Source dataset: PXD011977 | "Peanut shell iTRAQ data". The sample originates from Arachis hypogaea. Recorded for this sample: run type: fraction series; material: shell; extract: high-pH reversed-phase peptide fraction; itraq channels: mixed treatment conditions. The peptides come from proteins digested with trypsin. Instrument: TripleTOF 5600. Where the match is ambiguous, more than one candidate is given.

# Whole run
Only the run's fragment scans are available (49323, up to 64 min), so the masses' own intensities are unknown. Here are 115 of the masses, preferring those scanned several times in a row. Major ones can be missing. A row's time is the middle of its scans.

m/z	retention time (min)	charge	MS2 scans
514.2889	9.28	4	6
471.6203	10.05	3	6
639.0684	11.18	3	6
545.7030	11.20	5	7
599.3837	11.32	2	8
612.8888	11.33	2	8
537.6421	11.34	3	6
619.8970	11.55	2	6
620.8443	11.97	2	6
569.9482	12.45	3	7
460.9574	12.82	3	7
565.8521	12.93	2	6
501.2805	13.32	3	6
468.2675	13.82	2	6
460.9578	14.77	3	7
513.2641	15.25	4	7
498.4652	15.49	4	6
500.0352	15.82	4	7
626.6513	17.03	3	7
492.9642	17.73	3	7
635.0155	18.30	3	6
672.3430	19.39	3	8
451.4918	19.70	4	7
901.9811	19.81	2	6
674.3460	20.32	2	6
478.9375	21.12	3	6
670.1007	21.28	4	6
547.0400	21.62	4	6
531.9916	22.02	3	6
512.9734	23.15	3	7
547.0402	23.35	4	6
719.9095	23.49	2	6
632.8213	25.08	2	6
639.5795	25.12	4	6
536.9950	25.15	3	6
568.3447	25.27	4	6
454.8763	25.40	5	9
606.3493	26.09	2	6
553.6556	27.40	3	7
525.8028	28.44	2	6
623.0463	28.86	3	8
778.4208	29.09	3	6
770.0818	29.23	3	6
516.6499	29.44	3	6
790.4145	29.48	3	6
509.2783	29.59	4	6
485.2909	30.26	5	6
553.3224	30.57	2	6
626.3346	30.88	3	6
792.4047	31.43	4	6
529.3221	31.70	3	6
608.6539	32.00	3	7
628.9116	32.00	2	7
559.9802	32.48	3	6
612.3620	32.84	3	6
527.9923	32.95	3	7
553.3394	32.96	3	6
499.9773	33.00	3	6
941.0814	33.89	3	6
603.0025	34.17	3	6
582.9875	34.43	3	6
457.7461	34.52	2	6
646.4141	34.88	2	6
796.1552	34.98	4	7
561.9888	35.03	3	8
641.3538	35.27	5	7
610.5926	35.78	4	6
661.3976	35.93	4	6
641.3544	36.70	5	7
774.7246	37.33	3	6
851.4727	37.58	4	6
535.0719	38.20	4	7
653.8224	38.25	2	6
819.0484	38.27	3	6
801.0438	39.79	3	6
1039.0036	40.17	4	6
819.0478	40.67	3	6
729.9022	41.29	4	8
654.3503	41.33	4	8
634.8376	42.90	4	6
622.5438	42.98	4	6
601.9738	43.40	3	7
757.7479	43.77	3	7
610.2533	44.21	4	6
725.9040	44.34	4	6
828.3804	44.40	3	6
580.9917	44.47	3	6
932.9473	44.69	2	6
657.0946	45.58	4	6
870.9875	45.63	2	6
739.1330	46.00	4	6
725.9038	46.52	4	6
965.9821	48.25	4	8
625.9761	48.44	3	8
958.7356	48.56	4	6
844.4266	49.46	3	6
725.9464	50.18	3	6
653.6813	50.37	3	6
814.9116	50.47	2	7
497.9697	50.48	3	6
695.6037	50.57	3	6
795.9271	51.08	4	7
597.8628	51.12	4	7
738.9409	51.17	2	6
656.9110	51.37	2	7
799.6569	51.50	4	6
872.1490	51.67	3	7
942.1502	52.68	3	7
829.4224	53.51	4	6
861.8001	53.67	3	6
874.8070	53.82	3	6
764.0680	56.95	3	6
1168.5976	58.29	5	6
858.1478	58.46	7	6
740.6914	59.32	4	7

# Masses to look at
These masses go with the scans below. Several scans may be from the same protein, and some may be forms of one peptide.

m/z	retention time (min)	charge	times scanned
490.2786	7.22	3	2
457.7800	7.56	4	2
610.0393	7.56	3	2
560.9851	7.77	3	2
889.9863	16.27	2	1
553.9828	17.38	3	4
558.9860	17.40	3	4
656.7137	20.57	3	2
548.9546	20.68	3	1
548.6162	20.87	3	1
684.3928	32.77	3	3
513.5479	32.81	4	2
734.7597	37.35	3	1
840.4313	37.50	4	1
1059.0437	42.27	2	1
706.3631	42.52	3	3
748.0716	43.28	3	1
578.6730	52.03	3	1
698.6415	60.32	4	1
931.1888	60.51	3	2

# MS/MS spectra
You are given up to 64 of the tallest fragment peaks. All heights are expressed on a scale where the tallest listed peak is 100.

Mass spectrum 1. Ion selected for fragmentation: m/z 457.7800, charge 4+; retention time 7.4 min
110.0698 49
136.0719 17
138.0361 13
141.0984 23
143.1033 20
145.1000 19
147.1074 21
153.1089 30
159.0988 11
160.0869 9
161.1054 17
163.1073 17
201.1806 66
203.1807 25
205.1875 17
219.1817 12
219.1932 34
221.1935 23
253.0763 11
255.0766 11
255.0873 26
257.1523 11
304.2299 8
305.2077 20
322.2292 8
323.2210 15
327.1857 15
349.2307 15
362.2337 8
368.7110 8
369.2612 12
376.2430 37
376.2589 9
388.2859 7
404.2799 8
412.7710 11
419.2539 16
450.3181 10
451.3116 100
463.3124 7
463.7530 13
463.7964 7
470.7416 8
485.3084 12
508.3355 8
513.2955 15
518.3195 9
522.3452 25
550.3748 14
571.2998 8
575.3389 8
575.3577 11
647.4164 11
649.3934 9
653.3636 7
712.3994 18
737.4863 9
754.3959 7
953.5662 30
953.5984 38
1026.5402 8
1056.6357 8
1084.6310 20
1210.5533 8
Putative peptide: [+304.2054]-K[+304.2054]SEMPPVK[+304.2054]
Certainty: 0.95
Source protein: Elongation factor Ts, mitochondrial (EFTS, A0A444YZQ9)
Peak annotations:
451.3116 → y1
369.2612 → b1 2+
412.7710 → b2 2+
953.5984 → b3
1084.6310 → b4
1056.6357 → a4

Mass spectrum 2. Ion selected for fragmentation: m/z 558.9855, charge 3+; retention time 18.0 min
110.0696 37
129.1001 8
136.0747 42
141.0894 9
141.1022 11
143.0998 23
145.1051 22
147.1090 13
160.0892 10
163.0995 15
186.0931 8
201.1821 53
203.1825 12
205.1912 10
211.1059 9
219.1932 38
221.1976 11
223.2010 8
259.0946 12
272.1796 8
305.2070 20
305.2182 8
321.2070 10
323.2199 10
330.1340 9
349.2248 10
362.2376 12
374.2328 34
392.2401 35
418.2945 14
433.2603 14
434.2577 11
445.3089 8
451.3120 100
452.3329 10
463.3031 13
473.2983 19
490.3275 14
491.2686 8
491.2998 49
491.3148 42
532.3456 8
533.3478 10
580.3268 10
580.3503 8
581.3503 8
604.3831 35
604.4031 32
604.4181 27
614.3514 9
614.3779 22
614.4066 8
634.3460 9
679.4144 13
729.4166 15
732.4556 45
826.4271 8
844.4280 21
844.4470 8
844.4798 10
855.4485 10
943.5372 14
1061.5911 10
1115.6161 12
Putative peptide: [+304.2054]-SVIQVDDYK[+304.2054]
Certainty: 0.99
Source protein: Mitochondrial carnitine/acylcarnitine carrier-like protein (Ahy_A01g004098, A0A445EV85)
Peak annotations:
451.3120 → y1
614.3779 → y2
729.4166 → y3
844.4280 → y4
392.2401 → b1
491.3148 → b2
604.4031 → b3
732.4556 → b4
1061.5911 → b7
826.4271 → y4-H2O
473.2983 → b2-H2O
136.0747 → immonium Y

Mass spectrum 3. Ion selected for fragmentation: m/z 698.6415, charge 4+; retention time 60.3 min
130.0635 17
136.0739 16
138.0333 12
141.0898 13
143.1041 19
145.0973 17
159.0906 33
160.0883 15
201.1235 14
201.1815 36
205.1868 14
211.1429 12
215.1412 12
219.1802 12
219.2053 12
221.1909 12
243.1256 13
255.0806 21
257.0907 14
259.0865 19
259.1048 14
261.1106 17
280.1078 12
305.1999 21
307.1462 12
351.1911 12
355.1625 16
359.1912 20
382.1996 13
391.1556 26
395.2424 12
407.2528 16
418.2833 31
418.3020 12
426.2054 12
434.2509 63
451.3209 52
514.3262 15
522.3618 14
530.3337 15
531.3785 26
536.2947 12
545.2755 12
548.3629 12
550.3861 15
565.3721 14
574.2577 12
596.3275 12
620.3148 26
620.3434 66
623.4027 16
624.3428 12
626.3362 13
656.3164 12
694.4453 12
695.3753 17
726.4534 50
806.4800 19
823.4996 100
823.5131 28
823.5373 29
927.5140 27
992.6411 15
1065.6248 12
Putative peptide: [+304.2054]-EWPPLVEVANTWELPPVLIER
Certainty: 0.90
Source protein: Uncharacterized protein (Ahy_B03g062459, A0A444ZUC3)
Peak annotations:
530.3337 → y4
726.4534 → y6
823.4996 → y7
1065.6248 → y9
434.2509 → b1
620.3434 → b2
927.5140 → b5
806.4800 → y7-NH3
159.0906 → immonium W

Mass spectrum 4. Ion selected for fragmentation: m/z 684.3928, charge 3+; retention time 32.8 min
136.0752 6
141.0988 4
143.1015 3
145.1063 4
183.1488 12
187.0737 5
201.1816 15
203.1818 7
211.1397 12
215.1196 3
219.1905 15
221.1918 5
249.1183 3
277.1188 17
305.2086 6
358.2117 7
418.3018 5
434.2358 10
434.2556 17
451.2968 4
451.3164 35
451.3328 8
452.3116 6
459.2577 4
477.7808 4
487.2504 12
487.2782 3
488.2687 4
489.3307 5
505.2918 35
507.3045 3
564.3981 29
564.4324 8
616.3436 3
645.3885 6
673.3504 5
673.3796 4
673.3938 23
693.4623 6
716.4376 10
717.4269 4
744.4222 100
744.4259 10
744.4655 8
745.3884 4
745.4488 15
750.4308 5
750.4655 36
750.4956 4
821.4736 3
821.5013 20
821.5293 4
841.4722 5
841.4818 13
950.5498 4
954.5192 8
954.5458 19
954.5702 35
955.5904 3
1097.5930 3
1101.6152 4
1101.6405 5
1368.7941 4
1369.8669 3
Putative peptide: [+304.2054]-EAPAAPLFEAGELK[+304.2054]
Certainty: 0.99
Source protein: Aquaporin (Ahy_B03g064147, A0A444ZYS4)
Peak annotations:
451.3164 → y1
564.3981 → y2
750.4655 → y4
821.5013 → y5
950.5498 → y6
1097.5930 → y7
434.2556 → b1
505.2918 → b2
673.3796 → b4
744.4222 → b5
841.4722 → b6
954.5458 → b7
1101.6152 → b8
487.2782 → b2-H2O
645.3885 → a4
277.1188 → int(FE)
358.2117 → int(PLF)
487.2504 → int(PLFE)

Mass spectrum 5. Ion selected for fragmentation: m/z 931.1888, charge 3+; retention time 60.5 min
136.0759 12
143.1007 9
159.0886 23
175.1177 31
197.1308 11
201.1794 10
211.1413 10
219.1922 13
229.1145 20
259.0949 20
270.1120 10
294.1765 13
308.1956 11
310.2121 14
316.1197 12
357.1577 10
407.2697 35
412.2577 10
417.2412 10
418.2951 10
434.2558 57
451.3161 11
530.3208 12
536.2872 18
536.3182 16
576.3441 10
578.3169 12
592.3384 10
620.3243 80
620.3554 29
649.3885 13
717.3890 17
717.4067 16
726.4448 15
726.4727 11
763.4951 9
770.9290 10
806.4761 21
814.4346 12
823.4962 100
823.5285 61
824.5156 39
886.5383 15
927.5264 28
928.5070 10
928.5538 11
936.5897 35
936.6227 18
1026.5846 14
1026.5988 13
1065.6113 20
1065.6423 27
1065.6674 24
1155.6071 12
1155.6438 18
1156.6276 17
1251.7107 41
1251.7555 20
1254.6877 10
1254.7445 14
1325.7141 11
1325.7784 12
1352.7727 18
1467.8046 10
The same neutral mass as scan 3, in a different charge state and at about the same time. The peaks in common include scan 3's b1, b5, y4, y6, y7 and y9.
Putative peptide: [+304.2054]-EWPPLVEVANTWELPPVLIER
Certainty: 0.99
Source protein: Uncharacterized protein (Ahy_B03g062459, A0A444ZUC3)
Peak annotations:
175.1177 → y1
417.2412 → y3
530.3208 → y4
726.4448 → y6
823.4962 → y7
412.2577 → y7 2+
936.5897 → y8
1065.6423 → y9
1251.7107 → y10
1352.7727 → y11
434.2558 → b1
620.3243 → b2
717.3890 → b3
814.4346 → b4
927.5264 → b5
1026.5988 → b6
1155.6438 → b7
1254.6877 → b8
806.4761 → y7-NH3
592.3384 → a2
197.1308 → int(PV)
308.1956 → int(PPL)
310.2121 → int(PLV)
649.3885 → int(PPVLIE)

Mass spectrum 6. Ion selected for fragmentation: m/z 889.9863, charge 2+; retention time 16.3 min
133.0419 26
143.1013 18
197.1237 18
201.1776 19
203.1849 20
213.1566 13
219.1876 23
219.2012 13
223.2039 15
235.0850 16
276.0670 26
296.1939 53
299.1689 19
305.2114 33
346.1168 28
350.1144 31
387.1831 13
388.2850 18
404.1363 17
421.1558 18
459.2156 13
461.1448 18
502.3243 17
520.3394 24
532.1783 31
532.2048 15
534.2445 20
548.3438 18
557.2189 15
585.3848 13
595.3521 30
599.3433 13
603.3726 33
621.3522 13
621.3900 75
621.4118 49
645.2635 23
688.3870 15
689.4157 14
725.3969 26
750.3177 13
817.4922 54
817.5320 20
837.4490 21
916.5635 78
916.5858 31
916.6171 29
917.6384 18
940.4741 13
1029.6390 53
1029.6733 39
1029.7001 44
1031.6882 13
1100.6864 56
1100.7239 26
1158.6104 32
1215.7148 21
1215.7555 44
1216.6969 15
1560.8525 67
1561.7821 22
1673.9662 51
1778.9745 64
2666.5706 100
Putative peptide: TSK[+304.2054]PVVIADC[+57.0215]GQLS
Certainty: 0.99
Source protein: Peptidyl-prolyl cis-trans isomerase (CYC, G9HPX8)
Peak annotations:
750.3177 → y7
1158.6104 → y11
621.3900 → b3
817.4922 → b5
916.5858 → b6
1029.6733 → b7
1100.6864 → b8
1215.7148 → b9
688.3870 → b10 2+
1560.8525 → b12
837.4490 → b13 2+
387.1831 → y4-NH3
603.3726 → b3-H2O
1778.9745 → parent
461.1448 → int(DC[+57.0215]GQ)
595.3521 → int(PVVIAD)

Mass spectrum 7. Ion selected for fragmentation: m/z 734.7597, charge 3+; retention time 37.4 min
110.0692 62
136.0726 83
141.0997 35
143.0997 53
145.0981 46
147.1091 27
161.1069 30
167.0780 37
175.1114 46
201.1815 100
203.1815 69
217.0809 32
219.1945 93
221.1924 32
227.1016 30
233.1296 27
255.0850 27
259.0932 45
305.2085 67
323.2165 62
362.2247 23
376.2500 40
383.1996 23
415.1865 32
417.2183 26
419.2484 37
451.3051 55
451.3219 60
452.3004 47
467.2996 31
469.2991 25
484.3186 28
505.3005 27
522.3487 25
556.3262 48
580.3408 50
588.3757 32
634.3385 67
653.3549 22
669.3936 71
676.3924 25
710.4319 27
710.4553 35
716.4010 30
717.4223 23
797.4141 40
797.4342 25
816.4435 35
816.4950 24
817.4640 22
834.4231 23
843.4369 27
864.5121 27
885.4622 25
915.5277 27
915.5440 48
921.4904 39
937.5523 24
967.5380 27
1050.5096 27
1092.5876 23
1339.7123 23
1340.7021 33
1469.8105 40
Putative peptide: [+304.2054]-NHLFVPGPVNIPEPVIR
Certainty: 0.90
Source protein: Aminotransferase class V domain-containing protein (Ahy_A07g031456, A0A445C415)
Peak annotations:
484.3186 → y4
710.4319 → y6
937.5523 → y8
419.2484 → b1
669.3936 → b3
915.5277 → b5
467.2996 → y4-NH3
110.0692 → immonium H
305.2085 → cleaved tag

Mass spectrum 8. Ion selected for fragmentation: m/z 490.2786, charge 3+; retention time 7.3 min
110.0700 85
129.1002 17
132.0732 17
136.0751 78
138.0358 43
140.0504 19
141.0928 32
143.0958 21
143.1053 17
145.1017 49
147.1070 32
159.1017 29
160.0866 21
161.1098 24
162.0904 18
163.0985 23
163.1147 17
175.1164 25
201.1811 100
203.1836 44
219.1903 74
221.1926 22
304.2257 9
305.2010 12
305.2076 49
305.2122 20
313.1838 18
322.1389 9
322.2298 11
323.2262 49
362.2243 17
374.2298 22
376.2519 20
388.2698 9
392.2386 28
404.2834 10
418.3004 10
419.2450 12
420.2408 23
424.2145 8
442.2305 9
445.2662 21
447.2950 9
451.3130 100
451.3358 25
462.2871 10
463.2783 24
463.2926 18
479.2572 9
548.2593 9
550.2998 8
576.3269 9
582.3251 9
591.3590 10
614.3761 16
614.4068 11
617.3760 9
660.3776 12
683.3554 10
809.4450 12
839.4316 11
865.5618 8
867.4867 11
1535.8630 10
Putative peptide: [+304.2054]-SAYGTAYK[+304.2054]
Certainty: 0.99
Source protein: Protein kinase domain-containing protein (Ahy_B02g061362, A0A445AKR3)
Peak annotations:
451.3130 → y1
614.3761 → y2
392.2386 → b1
463.2783 → b2
683.3554 → b4
445.2662 → b2-H2O
136.0751 → immonium Y
305.2076 → cleaved tag

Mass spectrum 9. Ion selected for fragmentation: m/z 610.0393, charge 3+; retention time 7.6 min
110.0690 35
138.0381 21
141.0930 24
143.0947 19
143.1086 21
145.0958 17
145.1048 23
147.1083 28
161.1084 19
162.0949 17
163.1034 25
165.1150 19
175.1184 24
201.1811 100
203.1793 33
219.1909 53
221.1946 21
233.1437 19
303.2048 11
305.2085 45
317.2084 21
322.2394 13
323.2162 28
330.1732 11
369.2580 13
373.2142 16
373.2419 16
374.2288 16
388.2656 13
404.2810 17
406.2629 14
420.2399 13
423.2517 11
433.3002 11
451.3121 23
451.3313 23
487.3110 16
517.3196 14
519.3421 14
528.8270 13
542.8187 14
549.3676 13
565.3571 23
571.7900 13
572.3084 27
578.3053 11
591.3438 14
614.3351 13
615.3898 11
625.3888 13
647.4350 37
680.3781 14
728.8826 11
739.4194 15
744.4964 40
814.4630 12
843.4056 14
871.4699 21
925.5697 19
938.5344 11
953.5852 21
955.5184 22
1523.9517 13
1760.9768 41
Same neutral mass as scan 1, in a different charge state and at about the same time. Shared peaks include that scan's b1 2+, b3 and y1.
Putative peptide: [+304.2054]-K[+304.2054]SEMPPVK[+304.2054]
Certainty: 0.90
Source protein: Elongation factor Ts, mitochondrial (EFTS, A0A444YZQ9)
Peak annotations:
451.3121 → y1
647.4350 → y3
744.4964 → y4
369.2580 → b1 2+
953.5852 → b3
542.8187 → b4 2+
591.3438 → b5 2+

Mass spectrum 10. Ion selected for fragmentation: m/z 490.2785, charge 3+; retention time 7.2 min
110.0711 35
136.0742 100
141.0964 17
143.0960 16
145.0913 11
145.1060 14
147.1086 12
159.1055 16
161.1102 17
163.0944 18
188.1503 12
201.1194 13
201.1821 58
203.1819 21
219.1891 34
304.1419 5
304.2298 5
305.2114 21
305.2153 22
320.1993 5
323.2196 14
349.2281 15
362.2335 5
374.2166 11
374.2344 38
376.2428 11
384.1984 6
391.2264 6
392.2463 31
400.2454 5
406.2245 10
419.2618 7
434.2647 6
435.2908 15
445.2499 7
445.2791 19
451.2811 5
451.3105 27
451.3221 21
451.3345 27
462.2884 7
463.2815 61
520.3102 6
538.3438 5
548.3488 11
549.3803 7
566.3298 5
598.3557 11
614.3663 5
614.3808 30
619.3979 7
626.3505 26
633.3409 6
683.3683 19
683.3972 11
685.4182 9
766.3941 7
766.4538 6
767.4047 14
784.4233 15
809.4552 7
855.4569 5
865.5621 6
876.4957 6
The same precursor as scan 8 and at about the same time. Recurring here: that scan's b1, b2, b4, y1 and y2.
Putative peptide: [+304.2054]-SAYGTAYK[+304.2054]
Certainty: 0.99
Source protein: Protein kinase domain-containing protein (Ahy_B02g061362, A0A445AKR3)
Peak annotations:
451.3221 → y1
614.3808 → y2
685.4182 → y3
392.2463 → b1
463.2815 → b2
626.3505 → b3
683.3683 → b4
784.4233 → b5
855.4569 → b6
445.2791 → b2-H2O
766.3941 → b5-H2O
435.2908 → a2
598.3557 → a3
136.0742 → immonium Y
305.2153 → cleaved tag

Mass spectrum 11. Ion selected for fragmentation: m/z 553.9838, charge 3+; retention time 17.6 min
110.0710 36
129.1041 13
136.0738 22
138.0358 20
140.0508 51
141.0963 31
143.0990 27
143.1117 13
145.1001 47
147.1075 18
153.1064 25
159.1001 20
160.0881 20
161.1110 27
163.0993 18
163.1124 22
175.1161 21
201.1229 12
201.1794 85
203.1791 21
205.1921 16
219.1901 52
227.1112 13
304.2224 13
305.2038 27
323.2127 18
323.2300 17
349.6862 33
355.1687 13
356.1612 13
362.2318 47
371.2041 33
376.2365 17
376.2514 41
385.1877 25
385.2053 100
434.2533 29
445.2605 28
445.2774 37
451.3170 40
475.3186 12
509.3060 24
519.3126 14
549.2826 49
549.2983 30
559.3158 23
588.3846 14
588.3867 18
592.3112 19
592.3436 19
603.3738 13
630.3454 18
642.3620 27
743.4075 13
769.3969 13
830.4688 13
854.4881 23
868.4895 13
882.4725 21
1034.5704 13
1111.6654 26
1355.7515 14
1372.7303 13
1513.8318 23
Putative peptide: [+304.2054]-EDLLSRPEQIR
Certainty: 0.90
Source protein: Elongation factor Ts, mitochondrial (EFTS, A0A444YZQ9)
Peak annotations:
175.1161 → y1
642.3620 → y5
1111.6654 → y9
434.2533 → b1
549.2826 → b2
1372.7303 → b9
743.4075 → b10 2+
830.4688 → parent 2+

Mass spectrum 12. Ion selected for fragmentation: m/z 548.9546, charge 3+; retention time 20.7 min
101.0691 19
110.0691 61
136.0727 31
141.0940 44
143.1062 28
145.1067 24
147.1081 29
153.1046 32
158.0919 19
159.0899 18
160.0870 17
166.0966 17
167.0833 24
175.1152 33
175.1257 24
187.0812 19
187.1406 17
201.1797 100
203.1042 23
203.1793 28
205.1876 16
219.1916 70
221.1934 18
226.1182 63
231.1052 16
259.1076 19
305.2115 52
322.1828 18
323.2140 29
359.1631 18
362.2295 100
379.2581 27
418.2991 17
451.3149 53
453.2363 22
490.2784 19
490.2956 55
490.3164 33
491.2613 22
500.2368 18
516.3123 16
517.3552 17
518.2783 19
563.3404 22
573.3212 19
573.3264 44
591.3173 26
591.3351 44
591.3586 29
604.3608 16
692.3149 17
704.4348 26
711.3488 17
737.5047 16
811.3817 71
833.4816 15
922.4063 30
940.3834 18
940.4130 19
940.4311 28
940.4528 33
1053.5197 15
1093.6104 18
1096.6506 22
Putative peptide: [+304.2054]-GQTLETEQMFR picked at isotope +1
Certainty: 0.99
Source protein: Large ribosomal subunit protein mL53 (Ahy_B06g083399, A0A444YPW0)
Peak annotations:
322.1828 → y2
453.2363 → y3
811.3817 → y6
940.4130 → y7
1053.5197 → y8
362.2295 → b1
490.2956 → b2
591.3351 → b3
704.4348 → b4
833.4816 → b5
158.0919 → y1-NH3
692.3149 → y5-H2O
922.4063 → y7-H2O
573.3264 → b3-H2O
563.3404 → a3

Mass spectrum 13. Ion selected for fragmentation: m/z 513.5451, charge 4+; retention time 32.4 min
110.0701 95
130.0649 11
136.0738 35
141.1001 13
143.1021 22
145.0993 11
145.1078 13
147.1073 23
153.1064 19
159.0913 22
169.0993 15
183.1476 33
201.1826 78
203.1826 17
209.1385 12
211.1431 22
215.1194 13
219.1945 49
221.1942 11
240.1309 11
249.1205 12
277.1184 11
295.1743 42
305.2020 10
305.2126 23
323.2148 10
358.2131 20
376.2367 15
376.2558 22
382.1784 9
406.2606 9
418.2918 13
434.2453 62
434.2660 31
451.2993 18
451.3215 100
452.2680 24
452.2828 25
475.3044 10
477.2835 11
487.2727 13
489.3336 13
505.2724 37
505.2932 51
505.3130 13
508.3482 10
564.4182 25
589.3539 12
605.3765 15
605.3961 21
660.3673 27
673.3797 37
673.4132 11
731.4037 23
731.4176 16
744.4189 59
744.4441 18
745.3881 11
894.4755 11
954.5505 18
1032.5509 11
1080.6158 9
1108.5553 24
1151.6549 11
Same neutral mass as scan 4, at another charge and at about the same time. The peaks in common include scan 4's b2, b4, b5, b7 and y1.
Putative peptide: [+304.2054]-EAPAAPLFEAGELK[+304.2054]
Certainty: 0.90
Source protein: Aquaporin (Ahy_B03g064147, A0A444ZYS4)
Peak annotations:
451.3215 → y1
505.2932 → b2
673.3797 → b4
744.4189 → b5
954.5505 → b7
487.2727 → b2-H2O
406.2606 → a1
305.2126 → cleaved tag

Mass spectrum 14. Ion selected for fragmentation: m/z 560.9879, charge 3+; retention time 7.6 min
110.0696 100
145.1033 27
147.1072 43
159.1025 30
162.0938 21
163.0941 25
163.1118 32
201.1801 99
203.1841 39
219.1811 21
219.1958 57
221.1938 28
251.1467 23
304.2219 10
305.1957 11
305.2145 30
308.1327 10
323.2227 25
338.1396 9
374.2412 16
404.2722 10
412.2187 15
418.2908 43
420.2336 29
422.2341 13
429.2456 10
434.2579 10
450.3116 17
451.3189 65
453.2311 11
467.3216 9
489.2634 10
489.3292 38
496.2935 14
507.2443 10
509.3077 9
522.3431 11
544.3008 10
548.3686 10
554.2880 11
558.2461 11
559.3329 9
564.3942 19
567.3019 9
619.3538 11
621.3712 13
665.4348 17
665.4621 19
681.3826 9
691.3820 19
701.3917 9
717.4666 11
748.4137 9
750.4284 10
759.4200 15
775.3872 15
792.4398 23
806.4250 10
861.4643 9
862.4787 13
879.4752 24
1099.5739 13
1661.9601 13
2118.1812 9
Putative peptide: [+304.2054]-LASDTSHTIK[+304.2054]
Certainty: 0.90
Source protein: Aminotransferase class V domain-containing protein (Ahy_A07g031456, A0A445C415)
Peak annotations:
451.3189 → y1
564.3942 → y2
665.4621 → y3
418.2908 → b1
489.3292 → b2
691.3820 → b4
792.4398 → b5
879.4752 → b6
544.3008 → y7-H2O 2+
861.4643 → b6-H2O
1099.5739 → b8-H2O
548.3686 → a3
110.0696 → immonium H

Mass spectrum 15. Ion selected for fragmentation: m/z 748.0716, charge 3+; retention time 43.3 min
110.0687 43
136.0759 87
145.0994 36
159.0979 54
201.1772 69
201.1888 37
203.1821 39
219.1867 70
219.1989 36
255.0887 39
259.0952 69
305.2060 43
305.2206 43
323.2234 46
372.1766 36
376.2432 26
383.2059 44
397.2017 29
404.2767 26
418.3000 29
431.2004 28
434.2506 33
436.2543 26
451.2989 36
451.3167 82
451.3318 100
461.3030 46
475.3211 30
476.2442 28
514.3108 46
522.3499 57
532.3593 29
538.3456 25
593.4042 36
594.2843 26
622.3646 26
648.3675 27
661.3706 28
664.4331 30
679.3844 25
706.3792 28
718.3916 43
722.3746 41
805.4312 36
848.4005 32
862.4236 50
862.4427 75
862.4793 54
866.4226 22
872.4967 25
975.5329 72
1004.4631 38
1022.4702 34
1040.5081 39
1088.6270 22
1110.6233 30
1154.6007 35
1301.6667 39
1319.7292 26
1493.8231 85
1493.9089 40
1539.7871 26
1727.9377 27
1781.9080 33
Putative peptide: [+304.2054]-MGASASGSSLILGSGFPLER picked at isotope +1
Certainty: 0.99
Source protein: Uncharacterized protein (Ahy_B03g062459, A0A444ZUC3)
Peak annotations:
514.3108 → y4
661.3706 → y5
718.3916 → y6
805.4312 → y7
862.4427 → y8
975.5329 → y9
1088.6270 → y10
436.2543 → b1
722.3746 → b5
866.4226 → b7
1040.5081 → b9
679.3844 → y13-H2O 2+
1022.4702 → b9-H2O

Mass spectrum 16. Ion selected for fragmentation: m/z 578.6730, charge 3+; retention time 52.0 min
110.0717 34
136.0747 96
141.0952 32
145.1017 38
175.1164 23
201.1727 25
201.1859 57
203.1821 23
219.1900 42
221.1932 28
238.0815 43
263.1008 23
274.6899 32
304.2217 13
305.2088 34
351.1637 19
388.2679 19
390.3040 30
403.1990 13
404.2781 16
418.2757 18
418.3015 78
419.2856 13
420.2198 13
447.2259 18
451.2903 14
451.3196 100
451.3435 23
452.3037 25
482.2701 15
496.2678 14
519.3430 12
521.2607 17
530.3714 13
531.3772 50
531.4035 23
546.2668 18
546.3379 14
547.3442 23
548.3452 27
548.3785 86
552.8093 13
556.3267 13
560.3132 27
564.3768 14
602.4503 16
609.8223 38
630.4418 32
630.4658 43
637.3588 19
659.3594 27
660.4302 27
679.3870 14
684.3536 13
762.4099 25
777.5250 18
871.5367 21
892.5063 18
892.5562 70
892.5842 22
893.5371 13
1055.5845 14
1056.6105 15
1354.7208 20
Putative peptide: [+304.2054]-LLVFDYMPK[+304.2054]
Certainty: 0.99
Source protein: Protein kinase domain-containing protein (Ahy_B02g061362, A0A445AKR3)
Peak annotations:
451.3196 → y1
548.3785 → y2
274.6899 → y2 2+
418.3015 → b1
531.3772 → b2
630.4418 → b3
777.5250 → b4
892.5562 → b5
390.3040 → a1
602.4503 → a3
136.0747 → immonium Y

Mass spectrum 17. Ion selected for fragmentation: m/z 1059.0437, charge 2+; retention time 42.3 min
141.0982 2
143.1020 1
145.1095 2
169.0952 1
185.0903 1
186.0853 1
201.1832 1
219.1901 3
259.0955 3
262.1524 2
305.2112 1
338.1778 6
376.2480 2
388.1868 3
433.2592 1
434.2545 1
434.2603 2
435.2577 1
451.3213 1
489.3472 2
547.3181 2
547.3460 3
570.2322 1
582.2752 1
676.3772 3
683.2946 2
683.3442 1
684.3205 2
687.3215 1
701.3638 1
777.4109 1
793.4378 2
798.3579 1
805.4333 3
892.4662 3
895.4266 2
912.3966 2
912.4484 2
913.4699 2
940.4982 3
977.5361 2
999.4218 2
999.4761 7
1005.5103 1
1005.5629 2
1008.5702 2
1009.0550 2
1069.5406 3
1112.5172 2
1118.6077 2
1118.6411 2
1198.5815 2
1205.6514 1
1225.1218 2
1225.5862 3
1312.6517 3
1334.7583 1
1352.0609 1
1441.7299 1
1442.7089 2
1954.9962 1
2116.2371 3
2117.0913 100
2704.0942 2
Putative peptide: [+304.2054]-ELEESLISPQSFDRY
Certainty: 0.90
Source protein: Uncharacterized protein (Ahy_B03g062459, A0A444ZUC3)
Peak annotations:
338.1778 → y2
687.3215 → y5
1112.5172 → y9
1312.6517 → y11
434.2545 → b1
547.3460 → b2
676.3772 → b3
805.4333 → b4
892.4662 → b5
1118.6411 → b7
1205.6514 → b8
582.2752 → y4-H2O
305.2112 → cleaved tag

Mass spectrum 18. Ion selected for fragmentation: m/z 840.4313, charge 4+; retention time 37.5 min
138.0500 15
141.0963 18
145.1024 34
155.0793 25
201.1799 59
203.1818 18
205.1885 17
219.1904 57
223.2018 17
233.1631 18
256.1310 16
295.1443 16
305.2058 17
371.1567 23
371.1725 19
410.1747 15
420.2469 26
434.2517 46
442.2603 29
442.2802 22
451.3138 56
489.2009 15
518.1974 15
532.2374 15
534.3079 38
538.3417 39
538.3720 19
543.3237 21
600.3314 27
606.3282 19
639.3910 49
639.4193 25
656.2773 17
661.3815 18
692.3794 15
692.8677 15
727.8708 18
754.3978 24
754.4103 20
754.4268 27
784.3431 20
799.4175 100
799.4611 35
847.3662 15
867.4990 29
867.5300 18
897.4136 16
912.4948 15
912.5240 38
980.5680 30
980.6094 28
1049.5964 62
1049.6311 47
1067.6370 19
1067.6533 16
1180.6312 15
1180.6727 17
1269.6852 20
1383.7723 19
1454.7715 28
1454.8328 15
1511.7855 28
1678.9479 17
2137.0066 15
Putative peptide: [+304.2054]-HTGPGILSMANAGPGTNGSQFFIC[+57.0215]TSK[+304.2054]
Certainty: 0.99
Source protein: Peptidyl-prolyl cis-trans isomerase (CYC, G9HPX8)
Peak annotations:
451.3138 → y1
538.3417 → y2
639.3910 → y3
799.4175 → y4
912.5240 → y5
442.2802 → b1
543.3237 → b2
600.3314 → b3
754.4103 → b5
867.4990 → b6
434.2517 → b6 2+
980.5680 → b7
534.3079 → b8 2+
1269.6852 → b10
692.3794 → b11 2+
1454.7715 → b12
1511.7855 → b13
1049.5964 → b8-H2O
1180.6312 → b9-H2O
155.0793 → int(GP)
295.1443 → int(FF)

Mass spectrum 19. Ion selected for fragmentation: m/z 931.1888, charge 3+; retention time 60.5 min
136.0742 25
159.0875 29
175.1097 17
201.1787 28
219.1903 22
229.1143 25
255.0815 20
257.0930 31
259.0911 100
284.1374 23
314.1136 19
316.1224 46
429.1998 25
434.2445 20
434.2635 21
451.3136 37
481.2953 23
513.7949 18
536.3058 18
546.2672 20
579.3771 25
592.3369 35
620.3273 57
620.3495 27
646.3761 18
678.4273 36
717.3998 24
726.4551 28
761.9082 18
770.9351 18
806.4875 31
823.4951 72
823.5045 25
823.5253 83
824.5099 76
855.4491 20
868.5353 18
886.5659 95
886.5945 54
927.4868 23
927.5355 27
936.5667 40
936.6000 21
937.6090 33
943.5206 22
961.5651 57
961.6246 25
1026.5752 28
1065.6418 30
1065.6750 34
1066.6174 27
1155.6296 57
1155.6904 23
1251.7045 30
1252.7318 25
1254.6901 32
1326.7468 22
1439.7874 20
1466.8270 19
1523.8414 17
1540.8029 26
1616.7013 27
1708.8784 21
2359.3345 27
The same precursor as scan 5 and at about the same time. The peaks in common include that scan's b5, b7, b8, y6, y7, y8, y9 and y10.
Putative peptide: [+304.2054]-EWPPLVEVANTWELPPVLIER
Certainty: 0.99
Source protein: Uncharacterized protein (Ahy_B03g062459, A0A444ZUC3)
Peak annotations:
726.4551 → y6
823.5045 → y7
936.6000 → y8
1065.6418 → y9
1251.7045 → y10
1466.8270 → y12
434.2635 → b1
620.3273 → b2
717.3998 → b3
927.5355 → b5
1026.5752 → b6
1155.6296 → b7
1254.6901 → b8
1439.7874 → b10
1540.8029 → b11
806.4875 → y7-NH3
1708.8784 → b12-H2O
592.3369 → a2
536.3058 → int(PPLVE)

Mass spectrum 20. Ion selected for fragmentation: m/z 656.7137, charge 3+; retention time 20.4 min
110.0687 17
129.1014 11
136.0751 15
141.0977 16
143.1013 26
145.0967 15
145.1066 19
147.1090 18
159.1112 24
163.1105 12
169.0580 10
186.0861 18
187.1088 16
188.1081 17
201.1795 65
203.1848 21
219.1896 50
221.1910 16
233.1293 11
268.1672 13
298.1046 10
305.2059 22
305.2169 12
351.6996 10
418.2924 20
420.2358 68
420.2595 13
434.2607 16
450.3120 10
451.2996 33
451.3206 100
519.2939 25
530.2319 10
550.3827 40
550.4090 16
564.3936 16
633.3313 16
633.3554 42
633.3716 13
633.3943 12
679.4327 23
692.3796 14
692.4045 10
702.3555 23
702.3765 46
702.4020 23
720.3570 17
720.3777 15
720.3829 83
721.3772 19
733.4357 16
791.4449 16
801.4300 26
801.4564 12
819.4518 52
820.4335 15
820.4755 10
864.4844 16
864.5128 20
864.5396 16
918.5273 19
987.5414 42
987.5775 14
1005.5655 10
Putative peptide: [+304.2054]-DVNSVVSVGQEVK[+304.2054]
Certainty: 0.99
Source protein: Elongation factor Ts, mitochondrial (EFTS, A0A444YZQ9)
Peak annotations:
451.3206 → y1
550.3827 → y2
679.4327 → y3
864.5128 → y5
420.2358 → b1
633.3554 → b3
720.3829 → b4
819.4518 → b5
918.5273 → b6
1005.5655 → b7
702.3765 → b4-H2O
801.4300 → b5-H2O
987.5414 → b7-H2O
305.2169 → cleaved tag

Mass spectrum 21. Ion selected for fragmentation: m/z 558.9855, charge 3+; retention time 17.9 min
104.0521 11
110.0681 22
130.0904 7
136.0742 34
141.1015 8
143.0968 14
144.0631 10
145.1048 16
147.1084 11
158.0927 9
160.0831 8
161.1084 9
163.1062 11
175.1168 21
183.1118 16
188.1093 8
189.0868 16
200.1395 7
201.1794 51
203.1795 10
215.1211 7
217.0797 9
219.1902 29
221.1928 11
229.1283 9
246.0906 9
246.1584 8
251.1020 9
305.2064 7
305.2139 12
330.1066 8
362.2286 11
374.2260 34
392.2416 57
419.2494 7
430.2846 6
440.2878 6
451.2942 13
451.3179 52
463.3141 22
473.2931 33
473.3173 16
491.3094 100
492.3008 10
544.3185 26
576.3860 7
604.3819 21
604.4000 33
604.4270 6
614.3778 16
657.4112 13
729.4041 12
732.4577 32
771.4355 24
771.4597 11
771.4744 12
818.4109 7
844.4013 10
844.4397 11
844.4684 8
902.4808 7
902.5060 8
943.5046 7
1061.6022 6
The same precursor as scan 2 and at about the same time. Recurring here: scan 2's b1, b2, b3, b4, y1, y2, y3 and y4.
Putative peptide: [+304.2054]-SVIQVDDYK[+304.2054]
Certainty: 0.99
Source protein: Mitochondrial carnitine/acylcarnitine carrier-like protein (Ahy_A01g004098, A0A445EV85)
Peak annotations:
451.3179 → y1
614.3778 → y2
729.4041 → y3
844.4397 → y4
943.5046 → y5
392.2416 → b1
491.3094 → b2
604.4000 → b3
732.4577 → b4
473.2931 → b2-H2O
463.3141 → a2
440.2878 → int(VIQV)
136.0742 → immonium Y
305.2139 → cleaved tag

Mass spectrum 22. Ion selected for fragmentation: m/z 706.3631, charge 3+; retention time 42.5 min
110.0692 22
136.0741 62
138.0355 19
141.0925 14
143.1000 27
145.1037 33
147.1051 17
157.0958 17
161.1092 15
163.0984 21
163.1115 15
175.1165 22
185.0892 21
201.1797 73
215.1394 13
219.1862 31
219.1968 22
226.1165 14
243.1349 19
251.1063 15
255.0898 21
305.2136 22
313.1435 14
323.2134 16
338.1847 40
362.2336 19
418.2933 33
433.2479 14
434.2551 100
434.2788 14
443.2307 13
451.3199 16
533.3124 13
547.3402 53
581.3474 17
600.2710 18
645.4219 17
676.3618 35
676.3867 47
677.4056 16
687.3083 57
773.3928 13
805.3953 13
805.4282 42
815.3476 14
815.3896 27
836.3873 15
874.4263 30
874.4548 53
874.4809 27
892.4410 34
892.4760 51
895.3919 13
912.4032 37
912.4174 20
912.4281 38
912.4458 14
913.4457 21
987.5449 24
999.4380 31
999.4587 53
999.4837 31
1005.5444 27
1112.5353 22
The same neutral mass as scan 17, in a different charge state and at about the same time. Recurring here: that scan's b1, b2, b3, b4, y2, y5 and y9.
Putative peptide: [+304.2054]-ELEESLISPQSFDRY
Certainty: 0.99
Source protein: Uncharacterized protein (Ahy_B03g062459, A0A444ZUC3)
Peak annotations:
338.1847 → y2
600.2710 → y4
687.3083 → y5
912.4174 → y7
999.4587 → y8
1112.5353 → y9
434.2551 → b1
547.3402 → b2
676.3867 → b3
805.4282 → b4
892.4410 → b5
1005.5444 → b6
895.3919 → y7-NH3
874.4548 → b5-H2O
987.5449 → b6-H2O
136.0741 → immonium Y
305.2136 → cleaved tag

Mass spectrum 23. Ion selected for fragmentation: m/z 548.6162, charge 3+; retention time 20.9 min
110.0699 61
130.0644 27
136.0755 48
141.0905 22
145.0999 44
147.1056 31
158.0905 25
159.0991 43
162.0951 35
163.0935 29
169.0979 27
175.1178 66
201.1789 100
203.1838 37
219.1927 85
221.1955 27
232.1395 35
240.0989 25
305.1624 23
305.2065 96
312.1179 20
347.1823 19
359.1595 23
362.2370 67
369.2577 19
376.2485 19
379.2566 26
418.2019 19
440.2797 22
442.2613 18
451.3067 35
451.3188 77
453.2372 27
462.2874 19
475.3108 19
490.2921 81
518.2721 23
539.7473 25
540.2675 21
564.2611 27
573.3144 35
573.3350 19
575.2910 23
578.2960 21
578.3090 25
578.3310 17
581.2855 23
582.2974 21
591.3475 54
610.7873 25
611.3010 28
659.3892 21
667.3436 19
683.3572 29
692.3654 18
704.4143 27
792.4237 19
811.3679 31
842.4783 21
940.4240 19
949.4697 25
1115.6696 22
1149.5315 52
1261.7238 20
Putative peptide: [+304.2054]-GQTLETEQMFR
Certainty: 0.95
Source protein: Large ribosomal subunit protein mL53 (Ahy_B06g083399, A0A444YPW0)
Peak annotations:
175.1178 → y1
581.2855 → y4
811.3679 → y6
940.4240 → y7
362.2370 → b1
490.2921 → b2
591.3475 → b3
704.4143 → b4
158.0905 → y1-NH3
305.1624 → y2-NH3
564.2611 → y4-NH3
573.3350 → b3-H2O

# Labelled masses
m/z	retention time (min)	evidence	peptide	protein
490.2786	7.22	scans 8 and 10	[+304.2054]-SAYGTAYK[+304.2054]	Protein kinase domain-containing protein (A0A445AKR3)
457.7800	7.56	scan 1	[+304.2054]-K[+304.2054]SEMPPVK[+304.2054]	EFTS
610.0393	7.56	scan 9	[+304.2054]-K[+304.2054]SEMPPVK[+304.2054]	EFTS
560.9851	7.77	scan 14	[+304.2054]-LASDTSHTIK[+304.2054]	Aminotransferase class V domain-containing protein (A0A445C415)
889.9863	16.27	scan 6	TSK[+304.2054]PVVIADC[+57.0215]GQLS	CYC
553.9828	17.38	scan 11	[+304.2054]-EDLLSRPEQIR	EFTS
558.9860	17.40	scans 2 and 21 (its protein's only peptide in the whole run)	[+304.2054]-SVIQVDDYK[+304.2054]	Mitochondrial carnitine/acylcarnitine carrier-like protein (A0A445EV85) (rests on one peptide)
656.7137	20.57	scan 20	[+304.2054]-DVNSVVSVGQEVK[+304.2054]	EFTS
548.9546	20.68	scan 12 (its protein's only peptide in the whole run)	[+304.2054]-GQTLETEQMFR picked at isotope +1	Large ribosomal subunit protein mL53 (A0A444YPW0) (rests on one peptide)
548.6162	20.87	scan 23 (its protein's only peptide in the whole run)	[+304.2054]-GQTLETEQMFR	Large ribosomal subunit protein mL53 (A0A444YPW0) (rests on one peptide)
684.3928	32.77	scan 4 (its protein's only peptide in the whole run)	[+304.2054]-EAPAAPLFEAGELK[+304.2054]	Aquaporin (A0A444ZYS4) (rests on one peptide)
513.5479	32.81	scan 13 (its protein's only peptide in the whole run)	[+304.2054]-EAPAAPLFEAGELK[+304.2054]	Aquaporin (A0A444ZYS4) (rests on one peptide)
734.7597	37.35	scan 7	[+304.2054]-NHLFVPGPVNIPEPVIR	Aminotransferase class V domain-containing protein (A0A445C415)
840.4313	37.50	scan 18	[+304.2054]-HTGPGILSMANAGPGTNGSQFFIC[+57.0215]TSK[+304.2054]	CYC
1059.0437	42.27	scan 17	[+304.2054]-ELEESLISPQSFDRY	Uncharacterized protein (A0A444ZUC3)
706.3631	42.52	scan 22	[+304.2054]-ELEESLISPQSFDRY	Uncharacterized protein (A0A444ZUC3)
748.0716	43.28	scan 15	[+304.2054]-MGASASGSSLILGSGFPLER picked at isotope +1	Uncharacterized protein (A0A444ZUC3)
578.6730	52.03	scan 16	[+304.2054]-LLVFDYMPK[+304.2054]	Protein kinase domain-containing protein (A0A445AKR3)
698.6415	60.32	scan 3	[+304.2054]-EWPPLVEVANTWELPPVLIER	Uncharacterized protein (A0A444ZUC3)
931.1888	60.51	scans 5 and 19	[+304.2054]-EWPPLVEVANTWELPPVLIER	Uncharacterized protein (A0A444ZUC3)

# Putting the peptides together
- Scans 1, 9, 11 and 20: 3 peptides of Elongation factor Ts, mitochondrial (EFTS, A0A444YZQ9). These scans cover residues 131-138, 184-196 and 881-891 of its 1201 residues.
- Scans 3, 5, 15, 17, 19 and 22: 3 peptides of Uncharacterized protein (Ahy_B03g062459, A0A444ZUC3). These scans cover residues 53-73, 1231-1250 and 1291-1305 of its 1305 residues.
- Scans 6 and 18: 2 peptides of Peptidyl-prolyl cis-trans isomerase (CYC, G9HPX8). These scans cover residues 99-125 and 159-172 of its 172 residues.
- Scans 7 and 14: 2 peptides of Aminotransferase class V domain-containing protein (Ahy_A07g031456, A0A445C415). These scans cover residues 83-99 and 203-212 of its 474 residues.
- Scans 8, 10 and 16: 2 peptides of Protein kinase domain-containing protein (Ahy_B02g061362, A0A445AKR3). These scans cover residues 553-560 and 615-623 of its 834 residues.